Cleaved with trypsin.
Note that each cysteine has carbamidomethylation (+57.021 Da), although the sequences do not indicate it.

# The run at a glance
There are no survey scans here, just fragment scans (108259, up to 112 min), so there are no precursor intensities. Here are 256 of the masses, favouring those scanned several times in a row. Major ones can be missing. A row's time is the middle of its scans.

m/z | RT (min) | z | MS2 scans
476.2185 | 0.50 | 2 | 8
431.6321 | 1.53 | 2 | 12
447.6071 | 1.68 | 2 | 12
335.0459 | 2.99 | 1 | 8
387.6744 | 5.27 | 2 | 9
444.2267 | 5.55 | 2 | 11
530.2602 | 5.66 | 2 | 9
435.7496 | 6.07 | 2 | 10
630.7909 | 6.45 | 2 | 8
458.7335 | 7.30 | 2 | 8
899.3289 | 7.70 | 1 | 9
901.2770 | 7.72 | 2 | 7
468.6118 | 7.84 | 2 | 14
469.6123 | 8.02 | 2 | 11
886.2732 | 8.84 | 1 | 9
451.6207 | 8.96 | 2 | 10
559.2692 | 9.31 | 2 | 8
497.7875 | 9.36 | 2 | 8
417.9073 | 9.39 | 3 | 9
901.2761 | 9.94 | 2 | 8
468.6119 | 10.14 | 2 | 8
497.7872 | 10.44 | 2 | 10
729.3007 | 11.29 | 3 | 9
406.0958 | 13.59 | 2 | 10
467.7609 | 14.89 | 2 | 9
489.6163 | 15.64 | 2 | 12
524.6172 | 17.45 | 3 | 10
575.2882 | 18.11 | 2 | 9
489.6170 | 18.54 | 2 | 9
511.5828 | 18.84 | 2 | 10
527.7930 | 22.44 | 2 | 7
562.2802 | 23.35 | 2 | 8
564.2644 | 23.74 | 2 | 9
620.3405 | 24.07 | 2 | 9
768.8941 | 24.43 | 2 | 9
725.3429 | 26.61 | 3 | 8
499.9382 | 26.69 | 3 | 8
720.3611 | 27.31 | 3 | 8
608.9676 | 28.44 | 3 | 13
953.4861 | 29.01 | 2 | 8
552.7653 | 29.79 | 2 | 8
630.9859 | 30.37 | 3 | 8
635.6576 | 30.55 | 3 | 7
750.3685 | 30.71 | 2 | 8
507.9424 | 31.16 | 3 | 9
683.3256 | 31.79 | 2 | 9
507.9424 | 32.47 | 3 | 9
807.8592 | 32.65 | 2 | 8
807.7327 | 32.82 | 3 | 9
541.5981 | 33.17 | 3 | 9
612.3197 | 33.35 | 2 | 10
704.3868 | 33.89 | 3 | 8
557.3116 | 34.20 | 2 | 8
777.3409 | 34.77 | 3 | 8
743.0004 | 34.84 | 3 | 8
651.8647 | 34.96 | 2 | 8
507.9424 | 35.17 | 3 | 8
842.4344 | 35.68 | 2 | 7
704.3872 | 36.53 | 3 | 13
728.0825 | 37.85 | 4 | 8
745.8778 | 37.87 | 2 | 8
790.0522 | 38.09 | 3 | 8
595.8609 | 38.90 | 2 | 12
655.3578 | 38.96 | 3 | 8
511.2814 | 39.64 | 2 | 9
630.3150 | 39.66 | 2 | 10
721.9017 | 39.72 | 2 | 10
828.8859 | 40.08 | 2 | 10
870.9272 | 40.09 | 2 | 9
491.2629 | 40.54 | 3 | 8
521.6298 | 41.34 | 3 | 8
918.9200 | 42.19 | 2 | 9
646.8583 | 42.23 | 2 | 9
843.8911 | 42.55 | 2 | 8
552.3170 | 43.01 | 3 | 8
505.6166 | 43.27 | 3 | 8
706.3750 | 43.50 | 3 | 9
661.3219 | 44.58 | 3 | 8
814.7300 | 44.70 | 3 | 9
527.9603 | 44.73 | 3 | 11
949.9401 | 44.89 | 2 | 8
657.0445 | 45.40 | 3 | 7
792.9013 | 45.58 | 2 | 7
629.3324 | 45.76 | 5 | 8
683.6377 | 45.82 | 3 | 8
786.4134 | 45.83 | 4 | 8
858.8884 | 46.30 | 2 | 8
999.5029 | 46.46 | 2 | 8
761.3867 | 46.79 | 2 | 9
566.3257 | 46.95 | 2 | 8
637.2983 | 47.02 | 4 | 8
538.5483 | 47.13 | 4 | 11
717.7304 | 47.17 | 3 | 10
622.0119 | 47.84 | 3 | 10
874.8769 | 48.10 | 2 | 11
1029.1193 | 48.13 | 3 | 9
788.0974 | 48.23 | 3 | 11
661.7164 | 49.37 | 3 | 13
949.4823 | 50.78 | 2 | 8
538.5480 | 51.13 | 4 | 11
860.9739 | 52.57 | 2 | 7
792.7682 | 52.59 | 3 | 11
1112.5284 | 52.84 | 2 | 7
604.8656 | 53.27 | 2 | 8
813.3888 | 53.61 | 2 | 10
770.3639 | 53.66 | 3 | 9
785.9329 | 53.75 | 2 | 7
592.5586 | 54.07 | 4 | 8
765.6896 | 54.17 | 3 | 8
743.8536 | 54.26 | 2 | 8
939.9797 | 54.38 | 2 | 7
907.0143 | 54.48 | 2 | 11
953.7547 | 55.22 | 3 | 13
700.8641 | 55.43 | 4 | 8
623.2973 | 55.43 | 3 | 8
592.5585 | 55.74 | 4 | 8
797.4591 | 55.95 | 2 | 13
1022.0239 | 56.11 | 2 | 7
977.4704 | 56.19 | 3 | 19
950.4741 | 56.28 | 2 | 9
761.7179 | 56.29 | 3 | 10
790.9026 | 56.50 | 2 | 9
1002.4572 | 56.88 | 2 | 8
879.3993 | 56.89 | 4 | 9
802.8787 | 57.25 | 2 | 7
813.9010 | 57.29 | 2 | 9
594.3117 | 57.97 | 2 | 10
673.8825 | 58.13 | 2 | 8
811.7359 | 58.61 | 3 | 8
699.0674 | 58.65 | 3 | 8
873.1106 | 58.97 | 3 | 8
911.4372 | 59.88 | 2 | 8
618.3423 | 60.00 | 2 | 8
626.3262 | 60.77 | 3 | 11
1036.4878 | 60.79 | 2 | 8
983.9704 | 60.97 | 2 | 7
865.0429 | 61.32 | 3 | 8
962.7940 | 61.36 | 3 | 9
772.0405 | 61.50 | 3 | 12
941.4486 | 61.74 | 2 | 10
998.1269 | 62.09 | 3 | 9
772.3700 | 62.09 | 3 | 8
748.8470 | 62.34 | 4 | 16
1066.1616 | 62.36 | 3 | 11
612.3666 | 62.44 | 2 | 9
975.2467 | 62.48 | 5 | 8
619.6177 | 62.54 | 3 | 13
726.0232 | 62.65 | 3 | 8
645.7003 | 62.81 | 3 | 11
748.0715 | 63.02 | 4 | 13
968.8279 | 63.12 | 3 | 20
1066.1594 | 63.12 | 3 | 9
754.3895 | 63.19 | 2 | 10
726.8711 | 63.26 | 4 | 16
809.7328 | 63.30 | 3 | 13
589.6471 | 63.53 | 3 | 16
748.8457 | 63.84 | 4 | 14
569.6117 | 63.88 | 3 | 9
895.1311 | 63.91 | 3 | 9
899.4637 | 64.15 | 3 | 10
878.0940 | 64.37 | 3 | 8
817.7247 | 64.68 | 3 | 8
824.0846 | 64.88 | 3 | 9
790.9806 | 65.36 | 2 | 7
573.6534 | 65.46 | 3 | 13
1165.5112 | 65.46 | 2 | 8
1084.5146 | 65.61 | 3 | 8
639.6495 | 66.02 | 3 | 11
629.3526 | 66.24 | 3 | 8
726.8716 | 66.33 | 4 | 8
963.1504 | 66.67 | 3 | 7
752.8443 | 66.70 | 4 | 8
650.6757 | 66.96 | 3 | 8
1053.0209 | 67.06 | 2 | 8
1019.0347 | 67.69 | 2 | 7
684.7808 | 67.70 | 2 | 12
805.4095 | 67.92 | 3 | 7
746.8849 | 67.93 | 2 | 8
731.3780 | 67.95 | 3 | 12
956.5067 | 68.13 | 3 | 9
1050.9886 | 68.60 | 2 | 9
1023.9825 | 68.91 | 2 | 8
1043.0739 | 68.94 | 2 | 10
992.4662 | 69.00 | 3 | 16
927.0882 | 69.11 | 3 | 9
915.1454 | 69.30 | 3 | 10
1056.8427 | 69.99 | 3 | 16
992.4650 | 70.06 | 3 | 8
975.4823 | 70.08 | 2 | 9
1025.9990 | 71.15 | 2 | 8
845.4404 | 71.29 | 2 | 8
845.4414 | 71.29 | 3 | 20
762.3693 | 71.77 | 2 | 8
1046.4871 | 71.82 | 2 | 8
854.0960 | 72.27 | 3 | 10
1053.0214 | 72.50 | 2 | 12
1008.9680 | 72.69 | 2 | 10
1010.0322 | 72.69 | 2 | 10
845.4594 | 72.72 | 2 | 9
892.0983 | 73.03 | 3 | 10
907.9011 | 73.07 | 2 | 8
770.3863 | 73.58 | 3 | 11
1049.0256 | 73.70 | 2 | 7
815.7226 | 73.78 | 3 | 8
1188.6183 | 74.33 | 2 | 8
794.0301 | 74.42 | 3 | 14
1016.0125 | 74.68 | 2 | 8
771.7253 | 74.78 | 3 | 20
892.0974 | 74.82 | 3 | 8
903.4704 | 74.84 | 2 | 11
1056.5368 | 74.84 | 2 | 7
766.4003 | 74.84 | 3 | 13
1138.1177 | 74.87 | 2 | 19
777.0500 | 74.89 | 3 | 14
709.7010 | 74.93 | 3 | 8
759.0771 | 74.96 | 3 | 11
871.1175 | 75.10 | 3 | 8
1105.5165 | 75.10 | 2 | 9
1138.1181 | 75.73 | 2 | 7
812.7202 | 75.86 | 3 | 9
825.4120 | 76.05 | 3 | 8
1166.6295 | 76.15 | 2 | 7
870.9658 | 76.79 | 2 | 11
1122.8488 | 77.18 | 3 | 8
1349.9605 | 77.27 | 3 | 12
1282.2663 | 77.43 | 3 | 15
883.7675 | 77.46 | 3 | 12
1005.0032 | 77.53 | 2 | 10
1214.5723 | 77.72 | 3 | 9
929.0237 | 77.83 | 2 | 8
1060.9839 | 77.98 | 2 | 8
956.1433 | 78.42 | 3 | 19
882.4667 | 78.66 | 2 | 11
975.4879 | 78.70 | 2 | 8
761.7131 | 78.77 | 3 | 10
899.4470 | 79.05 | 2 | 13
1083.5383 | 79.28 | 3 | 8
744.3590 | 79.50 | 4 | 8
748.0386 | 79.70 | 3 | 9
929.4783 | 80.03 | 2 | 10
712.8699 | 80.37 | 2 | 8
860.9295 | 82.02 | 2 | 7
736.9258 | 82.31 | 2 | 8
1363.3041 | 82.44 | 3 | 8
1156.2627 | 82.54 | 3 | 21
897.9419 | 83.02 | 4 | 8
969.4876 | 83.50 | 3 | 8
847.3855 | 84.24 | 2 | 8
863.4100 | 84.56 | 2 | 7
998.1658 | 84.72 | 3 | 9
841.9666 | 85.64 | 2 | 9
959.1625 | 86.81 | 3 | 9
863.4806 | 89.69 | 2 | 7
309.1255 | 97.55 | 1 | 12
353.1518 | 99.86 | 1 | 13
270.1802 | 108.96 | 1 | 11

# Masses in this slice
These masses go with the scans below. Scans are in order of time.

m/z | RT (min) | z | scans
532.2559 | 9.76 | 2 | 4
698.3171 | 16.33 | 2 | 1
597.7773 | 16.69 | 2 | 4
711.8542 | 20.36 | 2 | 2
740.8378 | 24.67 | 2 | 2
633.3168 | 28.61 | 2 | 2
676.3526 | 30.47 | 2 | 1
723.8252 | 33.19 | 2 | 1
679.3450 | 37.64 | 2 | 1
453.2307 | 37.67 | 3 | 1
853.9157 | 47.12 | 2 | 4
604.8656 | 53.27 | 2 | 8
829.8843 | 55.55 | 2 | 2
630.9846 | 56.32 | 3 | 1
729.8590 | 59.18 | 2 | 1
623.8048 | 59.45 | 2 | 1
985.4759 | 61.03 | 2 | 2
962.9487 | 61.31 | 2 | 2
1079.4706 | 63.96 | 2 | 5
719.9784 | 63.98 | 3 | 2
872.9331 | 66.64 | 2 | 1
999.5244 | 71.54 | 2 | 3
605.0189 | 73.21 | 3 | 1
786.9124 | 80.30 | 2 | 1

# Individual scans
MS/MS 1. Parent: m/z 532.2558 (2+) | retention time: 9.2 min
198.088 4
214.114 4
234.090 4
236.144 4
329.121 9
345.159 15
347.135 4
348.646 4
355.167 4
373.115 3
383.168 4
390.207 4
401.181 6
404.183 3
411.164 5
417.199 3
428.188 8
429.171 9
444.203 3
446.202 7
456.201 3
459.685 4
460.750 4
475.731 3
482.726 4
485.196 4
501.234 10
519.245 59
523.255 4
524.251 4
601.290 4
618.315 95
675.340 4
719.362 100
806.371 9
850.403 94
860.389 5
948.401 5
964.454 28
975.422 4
Ranking:
1. VNMTVENTR (99%)
Labelled peaks: [(719.362, "y6"), (618.315, "y5"), (850.403, "y7"), (519.245, "y4"), (964.454, "y8"), (345.159, "b3"), (501.234, "y4-H2O"), (429.171, "b4-NH3"), (428.188, "b4-H2O"), (446.202, "b4"), (523.255, "parent-H2O(2+)"), (390.207, "y3"), (214.114, "b2"), (347.135, "int(NMT)"), (482.726, "y8(2+)"), (601.290, "y5-NH3"), (444.203, "int(TVEN)")]

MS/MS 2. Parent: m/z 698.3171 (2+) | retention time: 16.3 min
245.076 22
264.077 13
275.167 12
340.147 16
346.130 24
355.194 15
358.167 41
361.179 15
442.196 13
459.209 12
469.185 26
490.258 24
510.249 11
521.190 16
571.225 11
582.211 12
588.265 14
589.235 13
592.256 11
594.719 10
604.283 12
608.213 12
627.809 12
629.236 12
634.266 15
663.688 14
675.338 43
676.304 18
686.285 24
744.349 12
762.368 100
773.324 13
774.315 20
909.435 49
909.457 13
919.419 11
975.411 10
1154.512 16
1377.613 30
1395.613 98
Ranking:
1. ELDEFSANSQQK (99%)
Labelled peaks: [(762.368, "y7"), (909.435, "y8"), (675.338, "y6"), (469.185, "b4-H2O"), (490.258, "y4"), (245.076, "int(DE)"), (774.315, "b7-H2O"), (340.147, "b3-H2O"), (634.266, "b5"), (275.167, "y2"), (744.349, "y7-H2O")]

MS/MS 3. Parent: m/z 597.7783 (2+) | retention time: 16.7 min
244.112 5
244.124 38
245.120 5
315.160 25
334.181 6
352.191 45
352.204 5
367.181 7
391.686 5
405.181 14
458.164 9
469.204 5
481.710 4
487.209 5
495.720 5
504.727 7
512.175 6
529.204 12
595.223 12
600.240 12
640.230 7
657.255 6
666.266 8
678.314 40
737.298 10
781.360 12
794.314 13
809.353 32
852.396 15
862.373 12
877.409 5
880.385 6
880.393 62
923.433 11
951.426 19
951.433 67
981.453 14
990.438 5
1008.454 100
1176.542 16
Ranking:
1. TLHPDNMAAGPA (99%)
Labelled peaks: [(1008.454, "b10"), (951.433, "b9"), (880.393, "b8"), (352.191, "b3"), (678.314, "b6"), (244.124, "y3"), (809.353, "b7"), (315.160, "y4"), (852.396, "a8"), (405.181, "b7(2+)"), (862.373, "b8-H2O"), (600.240, "int(PDNMAA)"), (529.204, "int(PDNMA)"), (781.360, "a7"), (923.433, "a9"), (458.164, "int(PDNM)"), (504.727, "b10(2+)"), (334.181, "b3-H2O"), (990.438, "b10-H2O"), (495.720, "b10-H2O(2+)"), (481.710, "y10-H2O(2+)")]

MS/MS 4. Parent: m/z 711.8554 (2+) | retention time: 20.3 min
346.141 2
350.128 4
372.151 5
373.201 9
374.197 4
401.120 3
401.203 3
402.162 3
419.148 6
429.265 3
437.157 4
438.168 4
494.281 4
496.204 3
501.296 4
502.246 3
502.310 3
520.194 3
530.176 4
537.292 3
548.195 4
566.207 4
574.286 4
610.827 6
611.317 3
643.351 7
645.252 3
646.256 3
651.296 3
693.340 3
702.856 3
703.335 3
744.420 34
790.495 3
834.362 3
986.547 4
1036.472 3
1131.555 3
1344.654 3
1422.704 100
Ranking:
1. SDFSEITAAKPEK (99%)
Labelled peaks: [(1422.704, "parent"), (744.420, "y7"), (373.201, "y3"), (610.827, "y11(2+)"), (419.148, "b4-H2O"), (566.207, "b5"), (501.296, "y4"), (574.286, "b11(2+)"), (548.195, "b5-H2O"), (986.547, "y9"), (702.856, "parent-H2O(2+)"), (537.292, "y10(2+)"), (703.335, "parent-NH3(2+)")]

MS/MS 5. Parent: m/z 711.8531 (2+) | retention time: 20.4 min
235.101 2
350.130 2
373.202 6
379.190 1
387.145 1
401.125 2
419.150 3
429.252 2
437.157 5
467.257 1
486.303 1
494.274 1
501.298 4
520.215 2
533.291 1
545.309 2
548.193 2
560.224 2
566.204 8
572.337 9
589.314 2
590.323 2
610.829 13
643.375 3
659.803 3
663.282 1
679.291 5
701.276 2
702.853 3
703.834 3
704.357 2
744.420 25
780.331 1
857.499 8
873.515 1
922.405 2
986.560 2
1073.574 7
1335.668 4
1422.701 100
Same precursor as scan 4 and at about the same time. The peaks in common include that scan's b5, y3, y4, y7, y9 and y11(2+).
Ranking:
1. SDFSEITAAKPEK (99%)
Labelled peaks: [(1422.701, "parent"), (744.420, "y7"), (610.829, "y11(2+)"), (572.337, "y5"), (566.204, "b5"), (857.499, "y8"), (1073.574, "y10"), (373.202, "y3"), (437.157, "b4"), (679.291, "b6"), (501.298, "y4"), (1335.668, "y12"), (643.375, "y6"), (702.853, "parent-H2O(2+)"), (419.150, "b4-H2O"), (548.193, "b5-H2O"), (922.405, "b9"), (986.560, "y9"), (350.130, "b3"), (429.252, "y8(2+)"), (780.331, "b7")]

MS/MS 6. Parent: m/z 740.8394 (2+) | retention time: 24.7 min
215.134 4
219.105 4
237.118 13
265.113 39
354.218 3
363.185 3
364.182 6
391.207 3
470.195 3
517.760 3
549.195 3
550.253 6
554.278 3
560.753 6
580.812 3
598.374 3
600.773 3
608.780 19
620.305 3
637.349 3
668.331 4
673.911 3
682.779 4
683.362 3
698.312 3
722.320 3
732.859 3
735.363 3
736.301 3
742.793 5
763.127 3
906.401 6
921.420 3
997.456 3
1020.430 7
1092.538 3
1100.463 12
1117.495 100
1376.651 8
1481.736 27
Ranking:
1. TYVPNGLEEDSEK (99%)
Labelled peaks: [(1117.495, "y10"), (265.113, "b2"), (608.780, "y11(2+)"), (237.118, "a2"), (1100.463, "y10-NH3"), (1020.430, "y9"), (364.182, "b3"), (906.401, "y8"), (550.253, "y10-H2O(2+)"), (363.185, "y3"), (736.301, "y6")]

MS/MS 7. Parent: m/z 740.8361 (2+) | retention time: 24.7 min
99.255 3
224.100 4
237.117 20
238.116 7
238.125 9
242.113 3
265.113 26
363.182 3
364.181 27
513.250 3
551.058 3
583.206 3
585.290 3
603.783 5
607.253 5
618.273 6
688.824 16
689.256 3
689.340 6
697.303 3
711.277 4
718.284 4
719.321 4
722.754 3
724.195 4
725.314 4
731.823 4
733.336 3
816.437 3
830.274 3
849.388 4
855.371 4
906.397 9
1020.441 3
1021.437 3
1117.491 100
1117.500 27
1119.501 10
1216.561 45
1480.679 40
The same precursor as scan 6 and at about the same time. The peaks in common include that scan's b2, b3, y3, y8, y9 and y10.
Ranking:
1. TYVPNGLEEDSEK (99%)
Labelled peaks: [(1216.561, "y11"), (1480.679, "parent"), (1117.500, "y10"), (364.181, "b3"), (265.113, "b2"), (237.117, "a2"), (906.397, "y8"), (607.253, "y5"), (849.388, "y7"), (718.284, "y6-H2O"), (731.823, "parent-H2O(2+)"), (1021.437, "y9 isotope"), (1020.441, "y9"), (363.182, "y3")]

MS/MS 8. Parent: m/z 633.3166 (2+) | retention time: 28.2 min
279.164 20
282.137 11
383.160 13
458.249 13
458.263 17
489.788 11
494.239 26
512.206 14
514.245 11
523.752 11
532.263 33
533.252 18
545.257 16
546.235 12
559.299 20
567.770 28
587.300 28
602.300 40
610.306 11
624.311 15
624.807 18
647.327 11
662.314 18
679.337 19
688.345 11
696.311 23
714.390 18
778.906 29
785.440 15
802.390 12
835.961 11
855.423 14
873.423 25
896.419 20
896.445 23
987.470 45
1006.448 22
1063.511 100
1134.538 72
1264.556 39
Ranking:
1. TKVEETGGANFI (99%)
Labelled peaks: [(1134.538, "b11"), (987.470, "b10"), (567.770, "b11(2+)"), (587.300, "b5"), (494.239, "b10(2+)"), (873.423, "b9"), (679.337, "y7"), (662.314, "y7-NH3"), (624.807, "parent-NH3(2+)"), (458.263, "b4"), (624.311, "parent-H2O(2+)"), (855.423, "b9-H2O"), (802.390, "b8"), (688.345, "b6")]

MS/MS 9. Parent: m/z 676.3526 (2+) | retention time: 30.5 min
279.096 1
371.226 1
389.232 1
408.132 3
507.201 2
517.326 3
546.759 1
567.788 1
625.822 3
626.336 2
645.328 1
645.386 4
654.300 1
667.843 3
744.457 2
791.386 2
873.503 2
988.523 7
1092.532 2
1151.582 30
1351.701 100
Ranking:
1. TVYDEVQKEIK (99%)
Labelled peaks: [(1351.701, "parent"), (1151.582, "y9"), (988.523, "y8"), (645.386, "y5"), (667.843, "parent-NH3(2+)"), (517.326, "y4"), (625.822, "y10(2+)"), (1092.532, "b9"), (507.201, "int(VYDE)"), (873.503, "y7"), (744.457, "y6"), (371.226, "y3-H2O"), (546.759, "b9(2+)"), (567.788, "y9-NH3(2+)"), (389.232, "y3")]

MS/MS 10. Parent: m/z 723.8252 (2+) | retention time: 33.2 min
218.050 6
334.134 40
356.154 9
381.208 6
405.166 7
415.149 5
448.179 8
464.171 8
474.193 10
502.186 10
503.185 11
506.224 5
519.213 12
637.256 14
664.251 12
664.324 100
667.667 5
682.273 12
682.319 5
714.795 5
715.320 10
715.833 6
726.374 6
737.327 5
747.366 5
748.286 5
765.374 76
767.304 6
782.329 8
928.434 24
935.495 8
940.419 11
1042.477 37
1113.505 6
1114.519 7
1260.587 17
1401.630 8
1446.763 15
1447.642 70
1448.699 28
Ranking:
1. ADFANYTPGEYAK (99%)
Labelled peaks: [(664.324, "y6"), (765.374, "y7"), (334.134, "b3"), (1042.477, "y9"), (928.434, "y8"), (1260.587, "y11"), (519.213, "b5"), (682.273, "b6"), (715.320, "parent-NH3(2+)"), (502.186, "b5-NH3"), (448.179, "int(DFAN)"), (405.166, "b4"), (381.208, "y3"), (1113.505, "y10"), (747.366, "y7-H2O")]

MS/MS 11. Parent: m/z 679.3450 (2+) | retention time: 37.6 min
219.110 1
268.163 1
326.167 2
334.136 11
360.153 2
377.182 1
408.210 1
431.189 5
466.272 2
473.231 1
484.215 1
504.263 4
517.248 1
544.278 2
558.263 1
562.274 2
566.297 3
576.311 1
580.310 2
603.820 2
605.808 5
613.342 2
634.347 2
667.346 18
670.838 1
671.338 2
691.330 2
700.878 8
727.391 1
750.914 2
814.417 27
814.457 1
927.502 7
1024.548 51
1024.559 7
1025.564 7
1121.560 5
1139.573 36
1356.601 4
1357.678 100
Ranking:
1. FADPIFSNYKR (99%)
Labelled peaks: [(1357.678, "parent"), (1139.573, "y9"), (814.417, "y6"), (667.346, "y5"), (334.136, "b3"), (927.502, "y7"), (1025.564, "y8 isotope"), (1024.559, "y8"), (431.189, "b4"), (605.808, "y10(2+)"), (1121.560, "y9-H2O"), (504.263, "y8-NH3(2+)"), (326.167, "int(DPI)"), (580.310, "y4"), (691.330, "b6"), (466.272, "y3"), (671.338, "parent-NH3(2+) isotope"), (544.278, "b5"), (670.838, "parent-NH3(2+)"), (473.231, "int(DPIF)"), (219.110, "b2")]

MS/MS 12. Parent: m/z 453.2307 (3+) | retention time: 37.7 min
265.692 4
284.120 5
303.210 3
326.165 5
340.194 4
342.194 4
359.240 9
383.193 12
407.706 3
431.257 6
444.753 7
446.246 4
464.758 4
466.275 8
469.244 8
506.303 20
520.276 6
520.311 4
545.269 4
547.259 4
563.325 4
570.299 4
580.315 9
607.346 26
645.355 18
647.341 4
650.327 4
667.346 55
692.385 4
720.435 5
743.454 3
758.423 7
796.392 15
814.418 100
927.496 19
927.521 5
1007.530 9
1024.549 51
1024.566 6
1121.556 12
Same neutral mass as scan 11, at another charge and at about the same time. Shared peaks include that scan's y3, y4, y5, y6, y7 and y8.
Ranking:
1. FADPIFSNYKR (99%)
Labelled peaks: [(814.418, "y6"), (667.346, "y5"), (927.496, "y7"), (796.392, "y6-H2O"), (1121.556, "y9-H2O"), (1007.530, "y8-NH3"), (580.315, "y4"), (466.275, "y3"), (1024.566, "y8"), (326.165, "int(DPI)"), (284.120, "int(ADP)"), (650.327, "y5-NH3"), (570.299, "y9(2+)"), (407.706, "y6(2+)"), (303.210, "y2")]

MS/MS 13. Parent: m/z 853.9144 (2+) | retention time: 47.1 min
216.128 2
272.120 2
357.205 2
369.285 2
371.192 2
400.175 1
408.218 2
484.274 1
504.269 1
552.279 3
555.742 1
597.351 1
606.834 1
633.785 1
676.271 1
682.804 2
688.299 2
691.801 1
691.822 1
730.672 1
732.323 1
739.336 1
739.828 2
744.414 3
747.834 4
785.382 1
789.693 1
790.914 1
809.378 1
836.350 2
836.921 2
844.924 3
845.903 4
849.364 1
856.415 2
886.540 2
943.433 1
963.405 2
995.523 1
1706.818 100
Ranking:
1. VILDGVFNHCGSFNK (90%)
Labelled peaks: [(1706.818, "parent"), (747.834, "y13(2+)"), (844.924, "parent-H2O(2+)"), (552.279, "y5"), (744.414, "b7"), (408.218, "y3"), (963.405, "y8"), (739.336, "y13-NH3(2+)"), (633.785, "y11(2+)"), (555.742, "y9(2+)"), (849.364, "y7"), (597.351, "b6"), (995.523, "b9")]

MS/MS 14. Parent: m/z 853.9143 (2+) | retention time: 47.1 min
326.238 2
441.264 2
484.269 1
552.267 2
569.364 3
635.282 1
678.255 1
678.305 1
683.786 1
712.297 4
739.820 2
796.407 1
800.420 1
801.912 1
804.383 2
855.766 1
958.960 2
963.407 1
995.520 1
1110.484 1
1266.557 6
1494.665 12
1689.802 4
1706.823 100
Same precursor as scan 13 and at about the same time. The peaks in common include that scan's b9, y5 and y8.
Ranking:
1. VILDGVFNHCGSFNK (99%)
Labelled peaks: [(1706.823, "parent"), (1494.665, "y13"), (1266.557, "y11"), (712.297, "y6"), (441.264, "b4"), (804.383, "y14(2+)"), (552.267, "y5"), (326.238, "b3"), (1110.484, "y9"), (995.520, "b9"), (963.407, "y8")]

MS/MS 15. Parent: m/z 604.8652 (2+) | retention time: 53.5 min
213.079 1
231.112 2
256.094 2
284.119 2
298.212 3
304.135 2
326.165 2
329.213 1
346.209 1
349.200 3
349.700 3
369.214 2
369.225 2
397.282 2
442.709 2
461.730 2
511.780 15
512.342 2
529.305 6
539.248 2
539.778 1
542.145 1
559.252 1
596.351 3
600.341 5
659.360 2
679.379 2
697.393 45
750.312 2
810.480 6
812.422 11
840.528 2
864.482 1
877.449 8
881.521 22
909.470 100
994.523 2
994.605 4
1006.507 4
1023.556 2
Ranking:
1. TLLAITNLPPR (50%)
2. TLIAITNLPPR (50%)
Leucine and isoleucine cannot be told apart here.
Labelled peaks (top candidate): [(697.393, "y6"), (881.521, "y8"), (810.480, "y7"), (994.605, "y9"), (596.351, "y5"), (298.212, "int(LLA)"), (349.200, "y6(2+)"), (369.225, "y3"), (840.528, "b8"), (512.342, "b5"), (679.379, "y6-H2O"), (864.482, "y8-NH3")]

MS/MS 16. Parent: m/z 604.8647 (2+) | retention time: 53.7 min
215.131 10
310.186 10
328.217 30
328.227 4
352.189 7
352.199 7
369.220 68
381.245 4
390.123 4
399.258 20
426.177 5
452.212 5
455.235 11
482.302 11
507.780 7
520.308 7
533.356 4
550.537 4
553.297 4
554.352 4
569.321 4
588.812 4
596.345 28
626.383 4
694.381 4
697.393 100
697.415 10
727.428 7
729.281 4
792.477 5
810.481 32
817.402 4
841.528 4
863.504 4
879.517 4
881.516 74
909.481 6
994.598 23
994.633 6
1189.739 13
Ranking:
1. TLLAITNLPPR (50%)
2. TLIAITNLPPR (50%)
Leucine and isoleucine cannot be told apart here.
Labelled peaks (top candidate): [(697.393, "y6"), (881.516, "y8"), (369.220, "y3"), (810.481, "y7"), (596.345, "y5"), (994.598, "y9"), (399.258, "b4"), (482.302, "y4"), (727.428, "b7"), (352.199, "y3-NH3"), (792.477, "y7-H2O"), (863.504, "y8-H2O"), (381.245, "b4-H2O"), (328.227, "b3"), (554.352, "y10(2+)")]

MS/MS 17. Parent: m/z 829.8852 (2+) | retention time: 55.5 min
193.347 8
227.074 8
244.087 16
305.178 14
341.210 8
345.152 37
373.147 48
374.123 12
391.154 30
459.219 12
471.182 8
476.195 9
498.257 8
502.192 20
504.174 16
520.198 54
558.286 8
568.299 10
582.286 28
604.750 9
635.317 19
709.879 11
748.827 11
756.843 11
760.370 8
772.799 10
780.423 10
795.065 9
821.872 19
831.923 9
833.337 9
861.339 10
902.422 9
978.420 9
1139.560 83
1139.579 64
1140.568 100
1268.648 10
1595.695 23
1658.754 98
Ranking:
1. ENFEPDFVVYNASK (90%)
Labelled peaks: [(1658.754, "parent"), (1139.579, "y10"), (520.198, "b4"), (373.147, "b3-H2O"), (391.154, "b3"), (582.286, "y5"), (502.192, "b4-H2O"), (305.178, "y3"), (459.219, "int(PDFV)"), (756.843, "y13-NH3(2+)"), (780.423, "y7"), (861.339, "b7-H2O"), (978.420, "b8"), (558.286, "int(PDFVV)")]

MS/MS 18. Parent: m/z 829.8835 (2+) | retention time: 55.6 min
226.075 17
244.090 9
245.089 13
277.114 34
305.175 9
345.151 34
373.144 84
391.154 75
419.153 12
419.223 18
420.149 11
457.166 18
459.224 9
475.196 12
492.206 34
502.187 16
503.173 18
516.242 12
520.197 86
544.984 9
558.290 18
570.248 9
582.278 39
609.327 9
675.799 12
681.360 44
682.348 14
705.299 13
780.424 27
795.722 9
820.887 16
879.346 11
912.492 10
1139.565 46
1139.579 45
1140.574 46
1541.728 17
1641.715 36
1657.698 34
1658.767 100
The same precursor as scan 17 and at about the same time. The peaks in common include scan 17's b3, b4, y3, y5, y7 and y10.
Ranking:
1. ENFEPDFVVYNASK (99%)
Labelled peaks: [(1658.767, "parent"), (520.197, "b4"), (373.144, "b3-H2O"), (391.154, "b3"), (1140.574, "y10 isotope"), (1139.579, "y10"), (681.360, "y6"), (582.278, "y5"), (492.206, "a4"), (780.424, "y7"), (503.173, "b4-NH3"), (558.290, "int(PDFVV)"), (419.223, "y4"), (502.187, "b4-H2O"), (820.887, "parent-H2O(2+)"), (879.346, "b7"), (305.175, "y3"), (244.090, "b2"), (459.224, "int(PDFV)")]

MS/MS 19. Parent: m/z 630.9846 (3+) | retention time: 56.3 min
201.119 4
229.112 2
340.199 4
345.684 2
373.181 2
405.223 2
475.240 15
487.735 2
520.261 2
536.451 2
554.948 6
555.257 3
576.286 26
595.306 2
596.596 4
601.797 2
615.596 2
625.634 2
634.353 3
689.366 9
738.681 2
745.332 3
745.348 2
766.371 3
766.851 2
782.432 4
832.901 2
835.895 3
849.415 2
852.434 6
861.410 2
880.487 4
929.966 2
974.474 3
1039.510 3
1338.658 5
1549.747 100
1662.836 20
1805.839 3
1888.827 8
Ranking:
1. DILPNKTPCYITGWGR (99%)
Labelled peaks: [(1549.747, "y13"), (576.286, "y5"), (1662.836, "y14"), (475.240, "y4"), (689.366, "y6"), (554.948, "y14(3+)"), (852.434, "y7"), (1338.658, "y11"), (201.119, "a2"), (340.199, "int(PNK)"), (782.432, "b7"), (766.371, "y13-H2O(2+)"), (555.257, "y9(2+)"), (1039.510, "b9"), (766.851, "y13-NH3(2+)"), (601.797, "b10(2+)"), (520.261, "b9(2+)")]

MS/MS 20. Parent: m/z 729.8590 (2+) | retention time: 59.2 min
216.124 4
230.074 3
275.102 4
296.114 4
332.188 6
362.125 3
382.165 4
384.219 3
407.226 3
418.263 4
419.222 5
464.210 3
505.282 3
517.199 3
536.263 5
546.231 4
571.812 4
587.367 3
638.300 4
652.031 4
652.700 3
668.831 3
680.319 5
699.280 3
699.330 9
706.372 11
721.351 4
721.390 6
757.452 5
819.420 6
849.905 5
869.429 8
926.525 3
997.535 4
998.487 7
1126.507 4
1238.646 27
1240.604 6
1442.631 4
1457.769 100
Ranking:
1. ALFEEYGLEYPK (90%)
Labelled peaks: [(706.372, "y6"), (869.429, "y7"), (998.487, "y8"), (536.263, "y4"), (721.351, "parent-NH3(2+)"), (407.226, "y3")]

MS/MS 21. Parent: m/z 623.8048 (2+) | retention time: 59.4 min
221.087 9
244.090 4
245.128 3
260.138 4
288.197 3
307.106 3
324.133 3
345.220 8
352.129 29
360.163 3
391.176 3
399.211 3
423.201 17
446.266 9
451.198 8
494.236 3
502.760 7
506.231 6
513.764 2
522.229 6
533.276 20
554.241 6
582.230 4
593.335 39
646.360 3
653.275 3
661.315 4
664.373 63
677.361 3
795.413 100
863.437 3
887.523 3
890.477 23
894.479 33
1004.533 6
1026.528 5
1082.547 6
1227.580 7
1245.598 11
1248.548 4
Ranking:
1. YGMVMAFTGIR selected as M+1 (99%)
Labelled peaks: [(795.413, "y7"), (664.373, "y6"), (593.335, "y5"), (894.479, "y8"), (352.129, "b3"), (423.201, "a4"), (1245.598, "parent"), (446.266, "y4"), (451.198, "b4"), (345.220, "y3"), (1082.547, "y10"), (554.241, "a5"), (582.230, "b5"), (288.197, "y2"), (324.133, "a3"), (646.360, "y6-H2O"), (653.275, "b6")]

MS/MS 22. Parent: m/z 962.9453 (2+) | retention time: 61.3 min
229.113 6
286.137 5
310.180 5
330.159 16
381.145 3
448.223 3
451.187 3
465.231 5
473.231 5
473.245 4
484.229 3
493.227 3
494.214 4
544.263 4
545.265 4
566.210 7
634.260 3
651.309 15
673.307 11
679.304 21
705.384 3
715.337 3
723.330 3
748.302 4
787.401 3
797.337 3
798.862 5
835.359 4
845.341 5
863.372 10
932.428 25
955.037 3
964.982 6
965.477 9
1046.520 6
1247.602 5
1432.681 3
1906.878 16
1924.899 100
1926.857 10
Ranking:
1. IDTYWSNISTAEAYYK (90%)
Labelled peaks: [(932.428, "y8"), (679.304, "b5"), (330.159, "b3"), (651.309, "a5"), (673.307, "y5"), (863.372, "b7-NH3"), (229.113, "b2"), (465.231, "a4"), (310.180, "y2"), (473.245, "y3"), (493.227, "b4"), (1432.681, "y12")]

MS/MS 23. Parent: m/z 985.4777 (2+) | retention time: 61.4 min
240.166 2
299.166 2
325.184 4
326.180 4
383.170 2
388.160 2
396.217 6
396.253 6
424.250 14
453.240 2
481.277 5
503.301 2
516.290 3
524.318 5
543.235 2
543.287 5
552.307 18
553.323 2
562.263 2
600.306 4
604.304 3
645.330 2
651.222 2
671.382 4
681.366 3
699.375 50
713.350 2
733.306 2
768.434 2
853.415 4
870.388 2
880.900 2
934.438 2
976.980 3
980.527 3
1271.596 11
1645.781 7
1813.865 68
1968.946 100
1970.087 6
Ranking:
1. GVPAVGAFPSSFSYGNDAVK (90%)
Labelled peaks: [(1813.865, "y18"), (699.375, "b8"), (552.307, "b7"), (424.250, "b5"), (1271.596, "y12"), (1645.781, "y16"), (543.287, "int(PAVGAF)"), (524.318, "a7"), (481.277, "b6"), (671.382, "a8"), (325.184, "b4"), (853.415, "y8"), (976.980, "parent-NH3(2+)"), (681.366, "b8-H2O")]

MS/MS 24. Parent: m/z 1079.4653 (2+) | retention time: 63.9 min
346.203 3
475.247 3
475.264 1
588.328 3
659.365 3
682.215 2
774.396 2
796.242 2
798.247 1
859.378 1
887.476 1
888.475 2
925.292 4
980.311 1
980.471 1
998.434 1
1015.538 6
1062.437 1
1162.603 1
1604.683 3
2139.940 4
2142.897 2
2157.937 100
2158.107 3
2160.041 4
Ranking:
1. YCENDNEAFGAIDAIEAAGK (99%)
Labelled peaks: [(2157.937, "parent"), (1015.538, "y11"), (925.292, "b7"), (475.247, "y5"), (659.365, "y7"), (346.203, "y4"), (588.328, "y6"), (774.396, "y8"), (682.215, "b5"), (796.242, "b6"), (887.476, "y9"), (1162.603, "y12")]

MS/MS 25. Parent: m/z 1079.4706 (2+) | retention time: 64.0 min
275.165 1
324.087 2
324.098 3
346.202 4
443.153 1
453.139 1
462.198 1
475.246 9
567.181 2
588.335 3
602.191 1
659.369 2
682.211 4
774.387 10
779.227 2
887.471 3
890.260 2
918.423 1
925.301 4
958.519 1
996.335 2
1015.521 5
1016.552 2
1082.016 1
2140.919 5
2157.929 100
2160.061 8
The same precursor as scan 24 and at about the same time. Shared peaks include scan 24's b7, y4, y5, y6, y7, y8, y9 and y11.
Ranking:
1. YCENDNEAFGAIDAIEAAGK (99%)
Labelled peaks: [(2157.929, "parent"), (774.387, "y8"), (475.246, "y5"), (1015.521, "y11"), (682.211, "b5"), (925.301, "b7"), (346.202, "y4"), (588.335, "y6"), (887.471, "y9"), (324.098, "b2"), (996.335, "b8"), (659.369, "y7"), (779.227, "b6-NH3"), (567.181, "b4"), (958.519, "y10"), (462.198, "int(NEAF)"), (275.165, "y3"), (453.139, "b3")]

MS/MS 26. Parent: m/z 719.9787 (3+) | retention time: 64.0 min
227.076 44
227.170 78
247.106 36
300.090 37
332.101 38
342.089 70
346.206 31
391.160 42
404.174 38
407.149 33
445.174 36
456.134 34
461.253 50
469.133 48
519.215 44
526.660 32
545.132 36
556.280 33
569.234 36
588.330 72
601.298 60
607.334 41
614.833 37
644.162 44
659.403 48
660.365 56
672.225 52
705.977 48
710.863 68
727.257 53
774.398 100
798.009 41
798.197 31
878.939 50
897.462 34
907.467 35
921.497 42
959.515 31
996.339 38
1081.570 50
The same neutral mass as scan 24, in a different charge state and at about the same time. Shared peaks include that scan's y4, y6 and y8.
Ranking:
1. YCENDNEAFGAIDAIEAAGK (60%)
Labelled peaks: [(774.398, "y8"), (588.330, "y6"), (996.339, "b8"), (346.206, "y4")]

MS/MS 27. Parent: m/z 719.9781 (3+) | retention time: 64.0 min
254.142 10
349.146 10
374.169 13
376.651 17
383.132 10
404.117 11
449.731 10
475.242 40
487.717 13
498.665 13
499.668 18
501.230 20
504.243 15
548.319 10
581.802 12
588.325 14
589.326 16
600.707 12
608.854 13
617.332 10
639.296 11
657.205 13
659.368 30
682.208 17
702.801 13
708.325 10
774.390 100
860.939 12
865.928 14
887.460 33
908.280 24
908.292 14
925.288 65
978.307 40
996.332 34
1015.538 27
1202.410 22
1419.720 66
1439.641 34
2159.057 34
Same neutral mass as scan 24, at another charge and at about the same time. Recurring here: scan 24's b5, b7, y5, y6, y7, y8, y9 and y11.
Ranking:
1. YCENDNEAFGAIDAIEAAGK (90%)
Labelled peaks: [(774.390, "y8"), (925.288, "b7"), (978.307, "b8-H2O"), (475.242, "y5"), (996.332, "b8"), (887.460, "y9"), (659.368, "y7"), (1015.538, "y11"), (908.280, "b7-NH3"), (682.208, "b5"), (588.325, "y6"), (581.802, "y12(2+)"), (617.332, "y13(2+)")]

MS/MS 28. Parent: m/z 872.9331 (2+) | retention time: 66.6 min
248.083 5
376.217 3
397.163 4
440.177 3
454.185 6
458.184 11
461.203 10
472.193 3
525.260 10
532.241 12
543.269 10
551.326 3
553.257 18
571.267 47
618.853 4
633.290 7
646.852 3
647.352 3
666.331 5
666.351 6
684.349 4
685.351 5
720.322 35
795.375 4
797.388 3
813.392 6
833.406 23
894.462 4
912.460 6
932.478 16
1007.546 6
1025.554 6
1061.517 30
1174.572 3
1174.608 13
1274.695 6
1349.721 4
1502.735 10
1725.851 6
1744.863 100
Ranking:
1. EIGDGVIEVLATSGDNR (90%)
Labelled peaks: [(1744.863, "parent"), (571.267, "b6"), (720.322, "y7"), (1061.517, "y10"), (833.406, "y8"), (553.257, "b6-H2O"), (932.478, "y9"), (1174.608, "y11"), (1502.735, "y15"), (461.203, "y4"), (454.185, "b5-H2O"), (813.392, "b8"), (1007.546, "b10-H2O"), (912.460, "b9"), (666.351, "b7-H2O"), (1025.554, "b10"), (795.375, "b8-H2O"), (397.163, "b4-H2O"), (684.349, "b7"), (894.462, "b9-H2O"), (472.193, "b5")]

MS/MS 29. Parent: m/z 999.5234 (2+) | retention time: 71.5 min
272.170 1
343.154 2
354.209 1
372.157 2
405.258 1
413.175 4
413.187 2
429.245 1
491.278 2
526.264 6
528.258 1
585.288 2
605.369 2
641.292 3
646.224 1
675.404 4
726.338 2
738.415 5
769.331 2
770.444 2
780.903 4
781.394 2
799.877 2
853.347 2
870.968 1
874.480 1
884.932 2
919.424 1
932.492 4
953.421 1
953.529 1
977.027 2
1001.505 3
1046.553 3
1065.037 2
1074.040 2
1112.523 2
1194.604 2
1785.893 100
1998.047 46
Ranking:
1. LVPEWLDVNQEALSGTVK (90%)
Labelled peaks: [(1785.893, "y16"), (1998.047, "parent"), (526.264, "int(PEWL)"), (738.415, "b6"), (932.492, "y9"), (675.404, "y7"), (1046.553, "y10"), (641.292, "int(PEWLD)"), (491.278, "y5"), (884.932, "y16-NH3(2+)"), (1194.604, "b10")]

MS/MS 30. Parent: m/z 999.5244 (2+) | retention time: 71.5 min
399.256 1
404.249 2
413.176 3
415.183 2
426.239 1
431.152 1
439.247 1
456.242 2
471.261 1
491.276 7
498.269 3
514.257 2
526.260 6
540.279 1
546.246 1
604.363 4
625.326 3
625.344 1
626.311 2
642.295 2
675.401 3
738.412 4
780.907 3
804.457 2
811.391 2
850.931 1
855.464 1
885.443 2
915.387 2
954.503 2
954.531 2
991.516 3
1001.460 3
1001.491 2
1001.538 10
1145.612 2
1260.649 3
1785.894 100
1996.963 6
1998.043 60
The same precursor as scan 29 and at about the same time. Shared peaks include scan 29's b6, y5, y7 and y16.
Ranking:
1. LVPEWLDVNQEALSGTVK (99%)
Labelled peaks: [(1785.894, "y16"), (1998.043, "parent"), (491.276, "y5"), (526.260, "int(PEWL)"), (738.412, "b6"), (604.363, "y6"), (675.401, "y7"), (625.326, "b5"), (1260.649, "y12"), (804.457, "y8"), (1145.612, "y11"), (404.249, "y4"), (439.247, "b4")]

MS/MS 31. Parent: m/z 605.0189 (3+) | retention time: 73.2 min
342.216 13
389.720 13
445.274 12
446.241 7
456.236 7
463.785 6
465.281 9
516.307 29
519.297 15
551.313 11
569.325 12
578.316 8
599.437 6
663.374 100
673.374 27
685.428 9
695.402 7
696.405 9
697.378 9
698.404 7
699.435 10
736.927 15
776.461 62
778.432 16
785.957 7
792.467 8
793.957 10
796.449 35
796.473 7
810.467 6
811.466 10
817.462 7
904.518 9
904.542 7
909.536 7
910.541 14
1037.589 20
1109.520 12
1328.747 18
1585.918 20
Ranking:
1. NLIKPETLQLFANLAK (99%)
Labelled peaks: [(663.374, "y6"), (776.461, "y7"), (796.449, "b7"), (516.307, "y5"), (1585.918, "y14"), (1037.589, "b9"), (778.432, "b7-H2O"), (736.927, "y13(2+)"), (519.297, "b9(2+)"), (389.720, "b7-H2O(2+)"), (445.274, "y4"), (551.313, "y10-NH3(2+)"), (904.518, "y8"), (695.402, "b6"), (909.536, "b8")]

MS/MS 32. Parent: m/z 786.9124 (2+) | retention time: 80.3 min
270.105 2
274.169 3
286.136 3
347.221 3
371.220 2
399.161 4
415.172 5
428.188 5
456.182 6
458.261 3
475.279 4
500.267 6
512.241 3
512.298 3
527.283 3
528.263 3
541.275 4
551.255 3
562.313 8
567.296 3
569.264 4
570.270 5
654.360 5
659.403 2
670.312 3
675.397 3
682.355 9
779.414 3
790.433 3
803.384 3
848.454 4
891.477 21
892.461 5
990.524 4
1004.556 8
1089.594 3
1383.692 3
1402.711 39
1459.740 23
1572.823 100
Ranking:
1. IGPDWITDLSQLSK (99%)
Labelled peaks: [(1572.823, "parent"), (1402.711, "y12"), (1459.740, "y13"), (891.477, "y8"), (682.355, "b6"), (1004.556, "y9"), (562.313, "y5"), (456.182, "int(GPDW)"), (654.360, "a6"), (569.264, "b5"), (541.275, "a5"), (475.279, "y4"), (399.161, "int(PDW)"), (790.433, "y7"), (551.255, "b5-H2O"), (458.261, "y4-NH3"), (347.221, "y3"), (675.397, "y6"), (270.105, "int(GPD)")]

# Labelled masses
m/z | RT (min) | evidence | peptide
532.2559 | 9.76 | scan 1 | VNMTVENTR
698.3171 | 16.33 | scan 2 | ELDEFSANSQQK
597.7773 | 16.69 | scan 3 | TLHPDNMAAGPA
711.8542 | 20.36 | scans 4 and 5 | SDFSEITAAKPEK
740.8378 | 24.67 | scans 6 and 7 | TYVPNGLEEDSEK
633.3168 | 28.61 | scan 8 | TKVEETGGANFI
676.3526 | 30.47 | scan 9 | TVYDEVQKEIK
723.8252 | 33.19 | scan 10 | ADFANYTPGEYAK
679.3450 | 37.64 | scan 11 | FADPIFSNYKR
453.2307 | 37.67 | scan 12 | FADPIFSNYKR
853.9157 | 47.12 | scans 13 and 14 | VILDGVFNHCGSFNK
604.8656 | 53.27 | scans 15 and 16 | TLLAITNLPPR (I or L uncertain)
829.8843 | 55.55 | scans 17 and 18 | ENFEPDFVVYNASK
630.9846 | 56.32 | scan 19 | DILPNKTPCYITGWGR
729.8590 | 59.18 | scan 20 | ALFEEYGLEYPK
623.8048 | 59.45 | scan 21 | YGMVMAFTGIR selected as M+1
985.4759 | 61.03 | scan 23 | GVPAVGAFPSSFSYGNDAVK
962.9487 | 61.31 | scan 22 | IDTYWSNISTAEAYYK
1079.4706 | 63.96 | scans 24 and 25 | YCENDNEAFGAIDAIEAAGK
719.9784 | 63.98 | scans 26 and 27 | YCENDNEAFGAIDAIEAAGK
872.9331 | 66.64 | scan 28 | EIGDGVIEVLATSGDNR
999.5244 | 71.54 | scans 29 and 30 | LVPEWLDVNQEALSGTVK
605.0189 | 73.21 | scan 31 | NLIKPETLQLFANLAK
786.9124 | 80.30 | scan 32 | IGPDWITDLSQLSK